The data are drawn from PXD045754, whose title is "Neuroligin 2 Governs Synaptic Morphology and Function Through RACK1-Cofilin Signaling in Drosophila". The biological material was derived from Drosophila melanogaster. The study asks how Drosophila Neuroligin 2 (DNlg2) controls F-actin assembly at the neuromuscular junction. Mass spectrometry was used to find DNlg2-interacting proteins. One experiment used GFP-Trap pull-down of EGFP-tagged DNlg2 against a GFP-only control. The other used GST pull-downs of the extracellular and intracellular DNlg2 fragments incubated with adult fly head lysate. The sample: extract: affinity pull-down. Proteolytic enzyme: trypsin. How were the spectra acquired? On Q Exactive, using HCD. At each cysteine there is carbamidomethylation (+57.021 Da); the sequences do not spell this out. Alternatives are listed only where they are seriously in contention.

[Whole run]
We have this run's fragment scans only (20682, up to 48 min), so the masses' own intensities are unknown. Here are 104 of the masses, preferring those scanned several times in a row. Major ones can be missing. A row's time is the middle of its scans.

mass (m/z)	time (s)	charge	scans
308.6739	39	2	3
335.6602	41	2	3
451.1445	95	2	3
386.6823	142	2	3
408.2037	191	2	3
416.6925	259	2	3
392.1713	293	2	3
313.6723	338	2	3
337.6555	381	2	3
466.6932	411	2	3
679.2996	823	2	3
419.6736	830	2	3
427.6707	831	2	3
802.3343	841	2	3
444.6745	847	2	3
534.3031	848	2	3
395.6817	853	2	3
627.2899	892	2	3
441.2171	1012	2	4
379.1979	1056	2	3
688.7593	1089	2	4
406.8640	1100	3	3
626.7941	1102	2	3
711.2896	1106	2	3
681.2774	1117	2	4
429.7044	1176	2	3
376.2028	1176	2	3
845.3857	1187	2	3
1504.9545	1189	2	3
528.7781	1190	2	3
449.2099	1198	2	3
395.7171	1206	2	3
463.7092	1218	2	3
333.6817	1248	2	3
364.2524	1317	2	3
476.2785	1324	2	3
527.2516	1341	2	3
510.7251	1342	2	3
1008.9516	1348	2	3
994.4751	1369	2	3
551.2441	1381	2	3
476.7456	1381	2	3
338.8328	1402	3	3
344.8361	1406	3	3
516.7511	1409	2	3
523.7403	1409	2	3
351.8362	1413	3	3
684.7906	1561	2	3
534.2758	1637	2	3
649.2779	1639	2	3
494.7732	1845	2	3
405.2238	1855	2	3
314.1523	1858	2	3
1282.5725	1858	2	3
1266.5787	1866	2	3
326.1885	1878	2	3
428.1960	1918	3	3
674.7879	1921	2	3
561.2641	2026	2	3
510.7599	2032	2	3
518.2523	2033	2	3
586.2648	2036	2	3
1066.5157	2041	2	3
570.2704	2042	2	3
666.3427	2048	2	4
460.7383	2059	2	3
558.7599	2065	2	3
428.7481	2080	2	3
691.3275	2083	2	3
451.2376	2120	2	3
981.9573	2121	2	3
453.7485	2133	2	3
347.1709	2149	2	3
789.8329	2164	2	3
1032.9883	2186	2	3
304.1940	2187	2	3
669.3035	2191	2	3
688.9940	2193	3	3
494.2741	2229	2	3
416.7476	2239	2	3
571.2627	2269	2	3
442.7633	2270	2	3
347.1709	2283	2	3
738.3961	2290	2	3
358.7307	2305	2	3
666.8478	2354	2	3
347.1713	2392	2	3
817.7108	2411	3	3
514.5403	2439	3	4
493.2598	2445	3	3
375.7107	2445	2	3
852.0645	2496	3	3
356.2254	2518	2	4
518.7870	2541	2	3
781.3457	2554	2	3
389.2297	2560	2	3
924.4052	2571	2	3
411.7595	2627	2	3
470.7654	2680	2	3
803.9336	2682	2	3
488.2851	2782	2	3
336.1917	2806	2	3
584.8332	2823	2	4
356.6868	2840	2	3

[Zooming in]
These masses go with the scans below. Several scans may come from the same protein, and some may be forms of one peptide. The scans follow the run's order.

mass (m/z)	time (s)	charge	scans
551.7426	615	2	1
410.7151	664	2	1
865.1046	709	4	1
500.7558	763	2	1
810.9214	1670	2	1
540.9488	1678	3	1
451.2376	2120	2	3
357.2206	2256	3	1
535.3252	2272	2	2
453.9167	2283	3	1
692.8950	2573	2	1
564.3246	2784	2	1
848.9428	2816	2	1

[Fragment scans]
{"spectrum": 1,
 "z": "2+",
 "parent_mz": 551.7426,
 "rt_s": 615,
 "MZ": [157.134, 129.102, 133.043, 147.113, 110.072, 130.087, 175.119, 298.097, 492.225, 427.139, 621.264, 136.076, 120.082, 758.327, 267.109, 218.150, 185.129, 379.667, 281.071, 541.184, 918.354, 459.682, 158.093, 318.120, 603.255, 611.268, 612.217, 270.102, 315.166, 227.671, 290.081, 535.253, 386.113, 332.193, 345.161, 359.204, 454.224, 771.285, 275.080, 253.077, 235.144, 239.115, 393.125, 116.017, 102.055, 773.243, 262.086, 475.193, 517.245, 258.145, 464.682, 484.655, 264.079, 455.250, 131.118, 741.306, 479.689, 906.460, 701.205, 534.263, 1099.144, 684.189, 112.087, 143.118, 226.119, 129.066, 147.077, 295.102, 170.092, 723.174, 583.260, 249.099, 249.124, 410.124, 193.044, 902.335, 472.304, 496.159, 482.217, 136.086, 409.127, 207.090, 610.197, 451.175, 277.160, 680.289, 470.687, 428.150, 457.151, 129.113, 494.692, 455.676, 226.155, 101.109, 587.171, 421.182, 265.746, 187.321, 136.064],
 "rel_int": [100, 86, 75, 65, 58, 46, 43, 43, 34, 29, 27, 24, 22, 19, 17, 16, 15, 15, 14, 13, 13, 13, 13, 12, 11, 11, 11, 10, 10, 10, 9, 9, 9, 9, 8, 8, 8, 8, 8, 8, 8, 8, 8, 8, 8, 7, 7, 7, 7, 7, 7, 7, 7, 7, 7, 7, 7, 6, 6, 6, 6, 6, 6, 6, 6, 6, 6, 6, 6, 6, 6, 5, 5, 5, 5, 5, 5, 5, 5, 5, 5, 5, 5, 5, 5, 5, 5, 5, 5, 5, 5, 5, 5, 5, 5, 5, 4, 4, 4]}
Peaks accounted for: 101.11: imm. K; 102.06: imm. E; 110.07: imm. H; 129.10: y1-H2O; 130.09: y1-NH3; 133.04: imm. C(cam); 147.11: y1; 157.13: a2; 185.13: b2; 218.15: y2; 315.17: y3-NH3; 332.19: y3; 345.16: b3; 379.67: y6^2; 409.13: CHE-H2O internal; 427.14: CHE internal; 451.18: y7-NH3^2; 454.22: a4; 459.68: y7^2; 475.19: y4-NH3; 482.22: b4; 492.23: y4; 541.18: HECN internal; 587.17: CHEC internal; 603.26: y5-H2O; 611.27: b5; 621.26: y5; 741.31: y6-NH3; 758.33: y6; 771.29: b6; 918.35: y7
Match: ALCHECNAK
Estimated confidence: high, 99%
Alternatives: -
From: LIM domain-containing protein (stck, Q8INQ9)

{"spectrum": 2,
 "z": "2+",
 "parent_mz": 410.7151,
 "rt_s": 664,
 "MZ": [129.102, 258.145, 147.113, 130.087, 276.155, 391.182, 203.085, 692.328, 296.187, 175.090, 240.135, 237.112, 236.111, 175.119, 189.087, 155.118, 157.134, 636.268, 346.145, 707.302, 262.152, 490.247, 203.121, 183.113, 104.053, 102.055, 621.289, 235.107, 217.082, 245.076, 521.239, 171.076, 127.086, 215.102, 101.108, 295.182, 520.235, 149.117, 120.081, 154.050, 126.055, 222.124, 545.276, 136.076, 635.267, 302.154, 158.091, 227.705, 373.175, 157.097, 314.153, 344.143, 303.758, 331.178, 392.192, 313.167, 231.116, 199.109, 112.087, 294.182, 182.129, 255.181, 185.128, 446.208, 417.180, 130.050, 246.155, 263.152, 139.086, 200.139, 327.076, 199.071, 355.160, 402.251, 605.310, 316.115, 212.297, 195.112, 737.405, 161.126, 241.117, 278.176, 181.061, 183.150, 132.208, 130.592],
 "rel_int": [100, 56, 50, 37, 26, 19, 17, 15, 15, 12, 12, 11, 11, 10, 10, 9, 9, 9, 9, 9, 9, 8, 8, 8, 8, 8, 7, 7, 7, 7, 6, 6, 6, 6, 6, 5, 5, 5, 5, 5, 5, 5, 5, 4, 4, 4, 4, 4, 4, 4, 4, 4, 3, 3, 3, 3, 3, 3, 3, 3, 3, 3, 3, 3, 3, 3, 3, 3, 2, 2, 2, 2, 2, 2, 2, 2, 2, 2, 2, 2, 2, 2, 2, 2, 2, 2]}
Peaks accounted for: 101.11: a1; 102.06: imm. E; 104.05: imm. M; 129.10: y1-H2O; 130.09: y1-NH3; 147.11: y1; 182.13: b2-H2O; 183.11: b2-NH3; 200.14: b2; 237.11: y4-NH3^2; 258.15: y2-H2O; 276.16: y2; 302.15: AMV internal; 313.17: b3-H2O; 314.15: b3-NH3; 331.18: b3; 344.14: VDE internal; 346.15: MVD internal; 373.18: y3-H2O; 391.18: y3; 417.18: AMVD internal; 490.25: y4; 545.28: b5; 621.29: y5; 692.33: y6
Match: KAMVDEK
Estimated confidence: high, 99%
Alternatives: -
From: 2-oxoglutarate dehydrogenase, mitochondrial (Ogdh1, A8JNU6)

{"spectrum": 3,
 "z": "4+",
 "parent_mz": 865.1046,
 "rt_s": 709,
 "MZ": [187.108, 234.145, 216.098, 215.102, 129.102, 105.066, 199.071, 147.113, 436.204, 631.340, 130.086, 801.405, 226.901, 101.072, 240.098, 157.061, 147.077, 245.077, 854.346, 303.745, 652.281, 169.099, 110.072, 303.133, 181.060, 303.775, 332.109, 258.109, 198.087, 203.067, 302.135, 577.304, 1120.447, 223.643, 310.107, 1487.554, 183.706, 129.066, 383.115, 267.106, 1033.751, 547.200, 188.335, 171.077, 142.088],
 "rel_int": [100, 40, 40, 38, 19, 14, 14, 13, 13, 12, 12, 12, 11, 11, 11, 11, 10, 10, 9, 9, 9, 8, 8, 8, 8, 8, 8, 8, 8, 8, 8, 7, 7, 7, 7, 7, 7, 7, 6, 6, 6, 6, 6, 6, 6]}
Peaks accounted for: 101.07: imm. Q; 110.07: imm. H; 129.10: y1-H2O; 130.09: y1-NH3; 147.11: y1; 187.11: a2; 198.09: SQ-H2O internal; 203.07: SD internal; 215.10: b2; 216.10: SQ internal; 234.15: y2; 240.10: EQ-H2O internal; 245.08: DE internal; 258.11: EQ internal; 302.14: b3; 303.13: SQS internal; 332.11: SDE internal; 436.20: y4; 652.28: y6; 854.35: y8; 1120.45: y10
Match: DVSQSDEQSSSTNTTTTTDHTNHESDTDSDSK
Estimated confidence: fairly high, 90%
Alternatives: -
From: 2-oxoglutarate dehydrogenase, mitochondrial (Ogdh1, A8JNU6)

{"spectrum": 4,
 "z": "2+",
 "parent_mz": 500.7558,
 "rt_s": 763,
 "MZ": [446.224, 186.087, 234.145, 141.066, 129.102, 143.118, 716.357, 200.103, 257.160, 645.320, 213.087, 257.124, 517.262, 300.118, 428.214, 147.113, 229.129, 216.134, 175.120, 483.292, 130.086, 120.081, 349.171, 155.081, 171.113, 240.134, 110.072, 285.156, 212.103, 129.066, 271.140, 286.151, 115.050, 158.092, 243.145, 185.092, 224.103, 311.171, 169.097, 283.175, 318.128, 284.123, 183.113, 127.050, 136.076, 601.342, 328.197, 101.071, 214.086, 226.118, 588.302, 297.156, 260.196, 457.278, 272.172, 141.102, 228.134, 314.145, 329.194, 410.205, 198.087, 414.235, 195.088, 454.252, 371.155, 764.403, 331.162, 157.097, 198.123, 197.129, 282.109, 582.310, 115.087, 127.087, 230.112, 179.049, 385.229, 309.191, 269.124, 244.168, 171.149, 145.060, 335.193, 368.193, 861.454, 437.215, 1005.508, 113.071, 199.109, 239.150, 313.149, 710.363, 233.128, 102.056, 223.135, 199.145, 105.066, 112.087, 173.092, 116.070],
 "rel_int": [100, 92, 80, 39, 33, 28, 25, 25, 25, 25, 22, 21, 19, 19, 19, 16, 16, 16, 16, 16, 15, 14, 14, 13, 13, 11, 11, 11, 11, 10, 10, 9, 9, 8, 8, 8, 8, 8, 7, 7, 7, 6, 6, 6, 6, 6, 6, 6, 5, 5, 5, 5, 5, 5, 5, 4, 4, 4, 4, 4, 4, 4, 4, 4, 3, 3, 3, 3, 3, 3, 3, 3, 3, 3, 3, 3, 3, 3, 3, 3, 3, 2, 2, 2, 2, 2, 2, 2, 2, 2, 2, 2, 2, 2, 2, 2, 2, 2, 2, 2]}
Peaks accounted for: 101.07: GA-CO internal; 115.05: b2; 129.07: GA internal; 129.10: y1-H2O; 130.09: y1-NH3; 141.10: AP-CO internal; 143.12: AV-CO internal; 147.11: y1; 158.09: a3; 169.10: AP internal; 171.11: AV internal; 185.09: PD-CO internal; 186.09: b3; 200.10: AGA internal; 213.09: PD internal; 216.13: y2-H2O; 228.13: GAV internal; 234.15: y2; 240.13: AAP internal; 257.16: a4; 271.14: AGAA internal; 282.11: PDS-H2O internal; 284.12: APD internal; 285.16: b4; 297.16: GAAP internal; 300.12: PDS internal; 331.16: y3-H2O; 349.17: y3; 371.16: APDS internal; 428.21: y4-H2O; 446.22: y4; 517.26: y5; 588.30: y6; 645.32: y7; 716.36: y8
Match: GGAVAGAAPDSK
Estimated confidence: high, 99%
Alternatives: -
From: 2-oxoglutarate dehydrogenase, mitochondrial (Ogdh1, A8JNU6)

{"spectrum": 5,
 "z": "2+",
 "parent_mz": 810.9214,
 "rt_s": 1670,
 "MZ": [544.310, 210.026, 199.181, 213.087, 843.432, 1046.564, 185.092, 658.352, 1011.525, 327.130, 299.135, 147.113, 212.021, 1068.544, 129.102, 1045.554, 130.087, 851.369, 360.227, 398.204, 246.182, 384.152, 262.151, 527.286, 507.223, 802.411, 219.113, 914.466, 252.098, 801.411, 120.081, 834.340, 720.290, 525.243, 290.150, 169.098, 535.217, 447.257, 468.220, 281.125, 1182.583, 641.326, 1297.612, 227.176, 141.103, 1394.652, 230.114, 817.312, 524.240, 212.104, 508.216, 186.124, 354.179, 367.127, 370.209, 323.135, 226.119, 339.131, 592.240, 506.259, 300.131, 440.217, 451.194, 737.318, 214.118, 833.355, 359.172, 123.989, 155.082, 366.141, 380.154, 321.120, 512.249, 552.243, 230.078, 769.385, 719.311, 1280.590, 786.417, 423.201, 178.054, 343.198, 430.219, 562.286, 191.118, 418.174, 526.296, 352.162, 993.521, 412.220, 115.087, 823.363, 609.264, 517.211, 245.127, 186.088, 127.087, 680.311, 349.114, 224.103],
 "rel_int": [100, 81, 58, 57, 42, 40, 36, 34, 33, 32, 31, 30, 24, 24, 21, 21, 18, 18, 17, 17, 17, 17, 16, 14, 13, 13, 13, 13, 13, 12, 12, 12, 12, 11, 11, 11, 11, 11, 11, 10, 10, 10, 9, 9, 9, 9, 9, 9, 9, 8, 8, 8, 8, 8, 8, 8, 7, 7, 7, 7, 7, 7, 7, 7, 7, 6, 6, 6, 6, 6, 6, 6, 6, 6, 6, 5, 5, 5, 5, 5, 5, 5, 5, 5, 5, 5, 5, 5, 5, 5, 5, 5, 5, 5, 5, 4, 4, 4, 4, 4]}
Peaks accounted for: 129.10: y1-H2O; 130.09: y1-NH3; 147.11: y1; 199.18: a2; 226.12: GPA internal; 227.18: b2; 246.18: y2; 281.13: NPS-H2O internal; 299.14: NPS internal; 300.13: GQN internal; 327.13: PDN internal; 343.20: y3-NH3; 354.18: PAGQ internal; 360.23: y3; 384.15: PDNG internal; 398.20: PSNV internal; 440.22: IPDN internal; 447.26: y4; 468.22: PAGQN internal; 506.26: y10^2; 526.30: y5-H2O; 527.29: y5-NH3; 544.31: y5; 552.24: PDNGPA internal; 641.33: y6-NH3; 658.35: y6; 769.39: y7-NH3; 786.42: y7; 802.41: parent-NH3^2; 843.43: y8; 914.47: y9; 993.52: y10-H2O; 1011.53: y10; 1068.54: y11; 1182.58: y12; 1280.59: y13-NH3; 1297.61: y13; 1394.65: y14
Match: IIPDNGPAGQNPSNVK
Estimated confidence: high, 99%
Alternatives: -
From: 2-oxoglutarate dehydrogenase, mitochondrial (Ogdh1, A8JNU6)

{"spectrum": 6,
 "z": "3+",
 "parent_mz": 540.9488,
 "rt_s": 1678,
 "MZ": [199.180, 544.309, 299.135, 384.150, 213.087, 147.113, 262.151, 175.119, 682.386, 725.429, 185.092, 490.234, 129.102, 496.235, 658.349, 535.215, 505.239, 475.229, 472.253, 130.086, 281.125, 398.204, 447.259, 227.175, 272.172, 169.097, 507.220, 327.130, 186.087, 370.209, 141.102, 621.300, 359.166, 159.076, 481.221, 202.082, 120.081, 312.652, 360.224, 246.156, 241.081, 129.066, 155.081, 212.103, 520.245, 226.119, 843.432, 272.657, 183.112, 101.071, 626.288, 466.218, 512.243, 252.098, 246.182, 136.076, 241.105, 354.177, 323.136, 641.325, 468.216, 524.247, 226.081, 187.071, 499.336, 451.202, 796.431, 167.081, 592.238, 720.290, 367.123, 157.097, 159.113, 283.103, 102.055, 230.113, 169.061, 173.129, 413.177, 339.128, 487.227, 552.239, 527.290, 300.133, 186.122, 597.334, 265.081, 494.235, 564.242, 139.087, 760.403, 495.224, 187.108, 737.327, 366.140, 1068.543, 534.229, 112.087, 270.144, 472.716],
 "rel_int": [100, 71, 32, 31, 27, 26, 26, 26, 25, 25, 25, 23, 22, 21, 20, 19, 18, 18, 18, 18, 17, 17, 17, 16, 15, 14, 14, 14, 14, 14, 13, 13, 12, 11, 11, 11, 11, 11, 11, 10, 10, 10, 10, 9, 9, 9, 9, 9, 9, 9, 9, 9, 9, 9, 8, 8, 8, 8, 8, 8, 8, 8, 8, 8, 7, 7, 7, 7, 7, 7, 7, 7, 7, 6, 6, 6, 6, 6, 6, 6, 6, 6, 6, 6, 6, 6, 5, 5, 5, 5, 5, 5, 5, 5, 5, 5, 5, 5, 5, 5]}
The same neutral mass as scan 5, at another charge and at about the same time. The peaks in common include scan 5's y1, y2, y3, y4, y5, y6, y8 and y11.
Peaks accounted for: 101.07: imm. Q; 129.10: y1-H2O; 130.09: y1-NH3; 147.11: y1; 199.18: a2; 226.12: GPA internal; 227.18: b2; 246.18: y2; 272.66: y5^2; 281.13: NPS-H2O internal; 299.14: NPS internal; 327.13: PDN internal; 354.18: PAGQ internal; 360.22: y3; 384.15: PDNG internal; 398.20: PSNV internal; 413.18: NPSN internal; 447.26: y4; 544.31: y5; 552.24: PDNGPA internal; 641.33: y6-NH3; 658.35: y6; 760.40: b8-H2O; 843.43: y8; 1068.54: y11
Match: IIPDNGPAGQNPSNVK
Estimated confidence: high, 99%
Alternatives: -
From: 2-oxoglutarate dehydrogenase, mitochondrial (Ogdh1, A8JNU6)

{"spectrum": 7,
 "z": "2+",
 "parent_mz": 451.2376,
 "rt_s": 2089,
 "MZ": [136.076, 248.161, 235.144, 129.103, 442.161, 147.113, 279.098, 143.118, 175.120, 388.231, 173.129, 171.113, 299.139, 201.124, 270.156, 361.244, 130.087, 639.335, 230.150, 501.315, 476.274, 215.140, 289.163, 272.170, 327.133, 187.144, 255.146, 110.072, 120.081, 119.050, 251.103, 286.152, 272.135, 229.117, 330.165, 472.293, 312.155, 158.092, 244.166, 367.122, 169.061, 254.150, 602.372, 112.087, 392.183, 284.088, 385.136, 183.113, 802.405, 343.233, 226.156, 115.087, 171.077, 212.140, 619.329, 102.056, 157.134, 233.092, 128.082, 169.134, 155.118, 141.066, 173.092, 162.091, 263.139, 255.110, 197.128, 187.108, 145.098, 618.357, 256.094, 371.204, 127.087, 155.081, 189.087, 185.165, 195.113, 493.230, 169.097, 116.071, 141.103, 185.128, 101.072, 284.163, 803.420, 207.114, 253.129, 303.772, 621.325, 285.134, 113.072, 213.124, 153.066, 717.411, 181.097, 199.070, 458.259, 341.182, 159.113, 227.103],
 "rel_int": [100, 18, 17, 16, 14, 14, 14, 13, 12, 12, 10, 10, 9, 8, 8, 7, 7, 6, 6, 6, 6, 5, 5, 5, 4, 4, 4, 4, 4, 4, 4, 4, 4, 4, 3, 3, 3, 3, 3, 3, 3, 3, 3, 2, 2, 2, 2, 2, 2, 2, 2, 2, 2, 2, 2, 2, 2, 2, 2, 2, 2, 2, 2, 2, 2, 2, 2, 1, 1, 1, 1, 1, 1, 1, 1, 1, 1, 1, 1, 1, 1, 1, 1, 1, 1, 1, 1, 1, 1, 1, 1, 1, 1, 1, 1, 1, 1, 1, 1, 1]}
Peaks accounted for: 129.10: y1-H2O; 130.09: y1-NH3; 136.08: imm. Y; 147.11: y1; 230.15: y2-H2O; 235.14: a2; 248.16: y2; 263.14: b2; 312.16: DLT-H2O internal; 330.17: DLT internal; 343.23: y3-H2O; 361.24: y3; 392.18: YDL internal; 442.16: YYD internal; 458.26: y4-H2O; 476.27: y4; 493.23: YDLT internal; 621.33: y5-H2O; 639.34: y5; 802.41: y6
Match: VYYDLTK
Estimated confidence: high, 99%
Alternatives: -
From: 2-oxoglutarate dehydrogenase, mitochondrial (Ogdh1, A8JNU6)

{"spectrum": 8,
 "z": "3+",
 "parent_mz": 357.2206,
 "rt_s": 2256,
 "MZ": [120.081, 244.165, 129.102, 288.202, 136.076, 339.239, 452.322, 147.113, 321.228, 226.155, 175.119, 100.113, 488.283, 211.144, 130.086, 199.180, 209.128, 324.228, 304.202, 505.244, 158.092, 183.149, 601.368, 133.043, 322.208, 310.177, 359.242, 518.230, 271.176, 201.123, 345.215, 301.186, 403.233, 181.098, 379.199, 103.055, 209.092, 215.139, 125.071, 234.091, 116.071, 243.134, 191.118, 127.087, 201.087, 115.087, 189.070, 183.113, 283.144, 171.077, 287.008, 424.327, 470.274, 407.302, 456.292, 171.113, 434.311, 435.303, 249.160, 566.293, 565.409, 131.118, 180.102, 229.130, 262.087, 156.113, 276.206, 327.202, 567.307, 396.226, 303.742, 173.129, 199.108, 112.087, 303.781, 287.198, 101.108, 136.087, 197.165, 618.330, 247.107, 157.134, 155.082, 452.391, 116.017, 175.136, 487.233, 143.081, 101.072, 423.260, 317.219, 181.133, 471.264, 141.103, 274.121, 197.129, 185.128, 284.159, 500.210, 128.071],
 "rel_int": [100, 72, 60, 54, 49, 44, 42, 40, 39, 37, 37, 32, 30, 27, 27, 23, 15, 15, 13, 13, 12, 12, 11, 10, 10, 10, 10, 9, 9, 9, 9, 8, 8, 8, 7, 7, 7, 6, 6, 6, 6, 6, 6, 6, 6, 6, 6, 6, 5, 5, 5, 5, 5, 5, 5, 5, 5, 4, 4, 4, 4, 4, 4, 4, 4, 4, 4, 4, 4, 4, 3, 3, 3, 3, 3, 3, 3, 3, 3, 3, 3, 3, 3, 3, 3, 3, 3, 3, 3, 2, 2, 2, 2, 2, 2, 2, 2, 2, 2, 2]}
Peaks accounted for: 101.11: a1; 129.10: y1-H2O; 130.09: y1-NH3; 133.04: imm. C(cam); 147.11: y1; 209.13: b2-NH3; 226.16: b2; 244.17: y2; 321.23: b3-H2O; 324.23: PLI internal; 327.20: y3-H2O; 339.24: b3; 345.22: y3; 424.33: a4; 434.31: b4-H2O; 452.32: b4; 487.23: y4-H2O; 505.24: y4; 565.41: b5; 618.33: y5
Match: KPLILCTPK
Estimated confidence: high, 99%
Alternatives: -
From: 2-oxoglutarate dehydrogenase, mitochondrial (Ogdh1, A8JNU6)

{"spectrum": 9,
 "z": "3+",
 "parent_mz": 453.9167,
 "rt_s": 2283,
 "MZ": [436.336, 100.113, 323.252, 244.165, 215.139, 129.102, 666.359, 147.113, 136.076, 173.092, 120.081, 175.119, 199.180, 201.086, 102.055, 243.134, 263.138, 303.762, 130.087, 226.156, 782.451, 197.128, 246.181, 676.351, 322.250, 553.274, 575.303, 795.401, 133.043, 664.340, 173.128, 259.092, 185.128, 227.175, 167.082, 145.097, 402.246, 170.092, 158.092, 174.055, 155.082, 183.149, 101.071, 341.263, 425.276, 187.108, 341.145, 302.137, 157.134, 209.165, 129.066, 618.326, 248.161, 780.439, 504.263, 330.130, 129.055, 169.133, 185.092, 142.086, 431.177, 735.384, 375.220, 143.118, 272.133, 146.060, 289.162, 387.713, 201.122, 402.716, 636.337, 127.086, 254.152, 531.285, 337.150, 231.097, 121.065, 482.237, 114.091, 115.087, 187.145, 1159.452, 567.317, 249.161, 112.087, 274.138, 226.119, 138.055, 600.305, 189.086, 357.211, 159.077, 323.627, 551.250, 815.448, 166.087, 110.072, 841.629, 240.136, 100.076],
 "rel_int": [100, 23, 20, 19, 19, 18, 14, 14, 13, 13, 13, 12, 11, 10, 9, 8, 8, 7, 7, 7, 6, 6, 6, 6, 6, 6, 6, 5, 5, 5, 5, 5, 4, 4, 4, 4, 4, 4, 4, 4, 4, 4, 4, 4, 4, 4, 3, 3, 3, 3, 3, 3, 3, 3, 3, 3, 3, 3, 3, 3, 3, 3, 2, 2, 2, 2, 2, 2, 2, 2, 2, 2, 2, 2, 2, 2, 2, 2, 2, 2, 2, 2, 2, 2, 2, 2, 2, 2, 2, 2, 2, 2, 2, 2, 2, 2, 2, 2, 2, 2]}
Peaks accounted for: 102.06: imm. E; 129.10: y1-H2O; 130.09: y1-NH3; 147.11: y1; 199.18: a2; 209.17: b2-H2O; 227.18: b2; 246.18: y2; 357.21: y3-H2O; 375.22: y3; 504.26: y4; 567.32: b6-H2O; 575.30: y5; 676.35: y6
Match: LIAEGTVTAEEVK
Estimated confidence: fairly high, 90%
Alternatives: -
From: 2-oxoglutarate dehydrogenase, mitochondrial (Ogdh1, A8JNU6)

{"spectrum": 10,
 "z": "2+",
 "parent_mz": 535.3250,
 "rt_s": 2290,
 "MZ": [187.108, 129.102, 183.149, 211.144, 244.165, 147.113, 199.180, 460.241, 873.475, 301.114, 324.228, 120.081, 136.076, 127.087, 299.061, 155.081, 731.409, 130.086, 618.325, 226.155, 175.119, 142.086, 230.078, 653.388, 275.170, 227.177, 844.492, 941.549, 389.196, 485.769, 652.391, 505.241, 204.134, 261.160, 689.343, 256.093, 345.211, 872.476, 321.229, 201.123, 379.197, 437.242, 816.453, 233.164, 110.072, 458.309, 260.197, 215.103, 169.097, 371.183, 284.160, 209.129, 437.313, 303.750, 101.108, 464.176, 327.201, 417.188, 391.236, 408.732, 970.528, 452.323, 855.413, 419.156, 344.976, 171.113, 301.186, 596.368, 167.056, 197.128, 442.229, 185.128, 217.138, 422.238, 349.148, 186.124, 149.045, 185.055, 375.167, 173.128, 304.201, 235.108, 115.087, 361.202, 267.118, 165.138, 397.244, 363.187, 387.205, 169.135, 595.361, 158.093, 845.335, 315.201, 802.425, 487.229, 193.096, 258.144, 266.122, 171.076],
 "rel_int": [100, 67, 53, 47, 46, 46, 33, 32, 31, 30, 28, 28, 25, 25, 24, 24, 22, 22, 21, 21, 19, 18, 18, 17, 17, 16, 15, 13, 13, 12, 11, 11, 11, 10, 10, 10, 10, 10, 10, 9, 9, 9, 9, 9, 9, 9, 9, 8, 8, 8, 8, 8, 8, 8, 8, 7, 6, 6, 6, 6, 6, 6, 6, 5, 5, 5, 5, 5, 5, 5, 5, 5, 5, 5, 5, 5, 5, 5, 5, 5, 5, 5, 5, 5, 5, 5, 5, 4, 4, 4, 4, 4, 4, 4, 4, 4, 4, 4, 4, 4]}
Same neutral mass as scan 8, in a different charge state. The peaks in common include that scan's b2, b4, y1, y2, y3, y4 and y5.
Peaks accounted for: 101.11: a1; 129.10: y1-H2O; 130.09: y1-NH3; 147.11: y1; 209.13: b2-NH3; 226.16: b2; 244.17: y2; 321.23: b3-H2O; 324.23: PLI internal; 327.20: y3-H2O; 345.21: y3; 375.17: LCT internal; 387.21: ILC internal; 437.31: PLIL internal; 452.32: b4; 487.23: y4-H2O; 505.24: y4; 618.33: y5; 731.41: y6; 844.49: y7; 941.55: y8
Match: KPLILCTPK
Estimated confidence: high, 99%
Alternatives: -
From: 2-oxoglutarate dehydrogenase, mitochondrial (Ogdh1, A8JNU6)

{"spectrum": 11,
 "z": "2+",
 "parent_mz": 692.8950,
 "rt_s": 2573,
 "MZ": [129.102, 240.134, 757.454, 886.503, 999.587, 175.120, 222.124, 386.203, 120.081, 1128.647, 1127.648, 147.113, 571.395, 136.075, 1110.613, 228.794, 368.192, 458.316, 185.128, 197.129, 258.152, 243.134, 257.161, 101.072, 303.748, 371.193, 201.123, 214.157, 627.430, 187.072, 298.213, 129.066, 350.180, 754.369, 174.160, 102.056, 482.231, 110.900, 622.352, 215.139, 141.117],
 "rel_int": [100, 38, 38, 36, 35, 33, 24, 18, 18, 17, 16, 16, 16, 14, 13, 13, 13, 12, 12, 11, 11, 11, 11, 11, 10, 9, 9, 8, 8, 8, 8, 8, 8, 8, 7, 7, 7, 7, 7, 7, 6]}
Peaks accounted for: 101.07: imm. Q; 102.06: a1; 175.12: y1; 185.13: IA internal; 187.07: EG internal; 215.14: LE-CO internal; 240.13: b2-H2O; 243.13: LE internal; 257.16: y2-NH3; 298.21: IAI internal; 368.19: b3-H2O; 371.19: QLE internal; 386.20: b3; 571.40: y5; 757.45: y7; 886.50: y8; 999.59: y9; 1110.61: y10-NH3; 1127.65: y10; 1128.65: y10 iso1
Match: EKQLEGEIAIVR
Estimated confidence: high, 99%
Alternatives: -
From: 2-oxoglutarate dehydrogenase, mitochondrial (Ogdh1, A8JNU6)

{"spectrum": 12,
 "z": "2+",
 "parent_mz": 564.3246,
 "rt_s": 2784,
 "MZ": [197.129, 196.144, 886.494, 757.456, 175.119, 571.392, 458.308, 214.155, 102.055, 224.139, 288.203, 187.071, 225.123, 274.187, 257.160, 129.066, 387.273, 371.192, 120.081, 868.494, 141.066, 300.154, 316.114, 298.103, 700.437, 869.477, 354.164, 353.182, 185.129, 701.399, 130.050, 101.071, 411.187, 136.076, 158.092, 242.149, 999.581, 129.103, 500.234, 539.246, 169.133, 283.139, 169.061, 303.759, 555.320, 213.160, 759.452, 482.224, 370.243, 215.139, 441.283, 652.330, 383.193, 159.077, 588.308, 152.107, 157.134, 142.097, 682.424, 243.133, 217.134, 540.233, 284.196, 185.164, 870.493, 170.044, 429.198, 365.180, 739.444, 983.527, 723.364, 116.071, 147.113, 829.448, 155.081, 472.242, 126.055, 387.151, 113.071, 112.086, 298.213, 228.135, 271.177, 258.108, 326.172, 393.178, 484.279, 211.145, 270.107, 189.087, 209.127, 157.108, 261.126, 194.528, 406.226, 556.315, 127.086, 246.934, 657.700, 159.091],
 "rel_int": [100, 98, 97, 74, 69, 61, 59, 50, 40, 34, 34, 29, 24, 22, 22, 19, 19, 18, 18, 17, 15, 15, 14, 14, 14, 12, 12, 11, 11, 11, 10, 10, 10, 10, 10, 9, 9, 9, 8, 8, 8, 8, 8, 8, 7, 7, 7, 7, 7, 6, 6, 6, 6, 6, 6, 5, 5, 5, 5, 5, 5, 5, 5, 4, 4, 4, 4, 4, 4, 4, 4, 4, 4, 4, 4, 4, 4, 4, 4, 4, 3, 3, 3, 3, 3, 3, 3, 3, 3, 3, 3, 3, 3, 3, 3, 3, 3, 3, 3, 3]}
Against scan 11, this peptide measures about 257.14 Da lighter. Recurring here: scan 11's y1, y5, y7, y8 and y9.
Peaks accounted for: 101.07: a1; 102.06: imm. E; 112.09: imm. R-NH3; 157.11: y1-H2O; 157.13: IA-CO internal; 158.09: y1-NH3; 159.08: EG-CO internal; 169.06: EG-H2O internal; 175.12: y1; 185.13: IA internal; 185.16: IV-CO internal; 187.07: EG internal; 213.16: IV internal; 214.16: a2; 215.14: LE-CO internal; 224.14: b2-H2O; 225.12: b2-NH3; 242.15: b2; 243.13: LE internal; 257.16: y2-NH3; 274.19: y2; 284.20: AIV internal; 298.10: EGE-H2O internal; 298.21: IAI internal; 300.15: LEG internal; 316.11: EGE internal; 353.18: b3-H2O; 354.16: b3-NH3; 370.24: y3-NH3; 371.19: b3; 387.27: y3; 411.19: b4-NH3; 429.20: LEGE internal; 441.28: y4-NH3; 458.31: y4; 539.25: b5-H2O; 540.23: b5-NH3; 555.32: parent-H2O^2; 571.39: y5; 652.33: b6-H2O; 682.42: y6-H2O; 700.44: y6; 723.36: b7-H2O; 739.44: y7-H2O; 757.46: y7; 868.49: y8-H2O; 869.48: y8-NH3; 886.49: y8; 999.58: y9
Match: QLEGEIAIVR
Estimated confidence: high, 99%
Alternatives: -
From: 2-oxoglutarate dehydrogenase, mitochondrial (Ogdh1, A8JNU6)

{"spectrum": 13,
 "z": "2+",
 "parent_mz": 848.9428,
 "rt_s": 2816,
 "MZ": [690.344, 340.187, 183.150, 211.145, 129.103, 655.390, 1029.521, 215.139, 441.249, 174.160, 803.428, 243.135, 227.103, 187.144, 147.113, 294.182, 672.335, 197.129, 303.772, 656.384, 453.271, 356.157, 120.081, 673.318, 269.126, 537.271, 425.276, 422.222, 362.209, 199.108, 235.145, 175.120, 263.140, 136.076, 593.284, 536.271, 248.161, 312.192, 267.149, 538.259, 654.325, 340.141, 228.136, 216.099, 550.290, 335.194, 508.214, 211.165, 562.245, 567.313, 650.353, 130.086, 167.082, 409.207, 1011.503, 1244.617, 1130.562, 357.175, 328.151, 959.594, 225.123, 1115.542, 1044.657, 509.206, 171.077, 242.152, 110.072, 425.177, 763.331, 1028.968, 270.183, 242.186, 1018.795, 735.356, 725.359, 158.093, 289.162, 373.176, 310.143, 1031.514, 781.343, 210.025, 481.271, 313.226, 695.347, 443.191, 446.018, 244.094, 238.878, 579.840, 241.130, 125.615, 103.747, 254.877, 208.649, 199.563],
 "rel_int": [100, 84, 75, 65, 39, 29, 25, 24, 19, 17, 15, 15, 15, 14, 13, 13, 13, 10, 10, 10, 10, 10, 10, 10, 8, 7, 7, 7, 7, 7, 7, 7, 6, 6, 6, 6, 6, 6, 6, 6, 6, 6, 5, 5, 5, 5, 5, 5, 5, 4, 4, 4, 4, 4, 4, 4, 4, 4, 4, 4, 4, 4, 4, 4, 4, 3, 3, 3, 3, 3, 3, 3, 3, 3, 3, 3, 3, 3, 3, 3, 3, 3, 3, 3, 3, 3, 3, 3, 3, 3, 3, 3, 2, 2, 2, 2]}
Peaks accounted for: 129.10: y1-H2O; 130.09: y1-NH3; 147.11: y1; 183.15: a2; 199.11: TP internal; 211.15: b2; 215.14: LE-CO internal; 216.10: NT internal; 225.12: LE-H2O internal; 227.10: PE internal; 228.14: IN internal; 243.14: LE internal; 248.16: y2; 269.13: PGN internal; 312.19: a3; 328.15: TPE internal; 335.19: y3; 340.19: b3; 356.16: PGNS internal; 357.18: EIN internal; 422.22: y4; 425.28: a4; 443.19: PGNSS internal; 453.27: b4; 536.27: y5; 550.29: b5-NH3; 567.31: b5; 593.28: y6; 650.35: b6-H2O; 672.34: y7-H2O; 673.32: y7-NH3; 690.34: y7; 735.36: y14-NH3^2; 803.43: y8; 1011.50: y10-H2O; 1029.52: y10; 1130.56: y11; 1244.62: y12
Match: PLEINTPELPGNSSTK
Estimated confidence: high, 99%
Alternatives: -
From: 2-oxoglutarate dehydrogenase, mitochondrial (Ogdh1, A8JNU6)

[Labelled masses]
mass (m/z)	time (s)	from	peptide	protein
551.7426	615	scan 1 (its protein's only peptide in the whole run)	ALCHECNAK	stck (rests on one peptide)
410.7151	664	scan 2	KAMVDEK	Ogdh1
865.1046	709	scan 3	DVSQSDEQSSSTNTTTTTDHTNHESDTDSDSK	Ogdh1
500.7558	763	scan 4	GGAVAGAAPDSK	Ogdh1
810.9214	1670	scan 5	IIPDNGPAGQNPSNVK	Ogdh1
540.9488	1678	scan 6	IIPDNGPAGQNPSNVK	Ogdh1
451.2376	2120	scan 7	VYYDLTK	Ogdh1
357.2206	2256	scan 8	KPLILCTPK	Ogdh1
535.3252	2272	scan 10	KPLILCTPK	Ogdh1
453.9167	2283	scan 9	LIAEGTVTAEEVK	Ogdh1
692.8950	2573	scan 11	EKQLEGEIAIVR	Ogdh1
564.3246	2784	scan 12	QLEGEIAIVR	Ogdh1
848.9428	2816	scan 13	PLEINTPELPGNSSTK	Ogdh1

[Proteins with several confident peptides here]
- Scans 2, 3, 4, 5, 6, 7, 8, 9, 10, 11, 12 and 13: 10 peptides of 2-oxoglutarate dehydrogenase, mitochondrial (Ogdh1, A8JNU6). These scans cover residues 111-122, 149-164, 538-550, 636-642, 844-852, 876-891, 900-906, 910-921 and 974-1005 of its 1105 residues.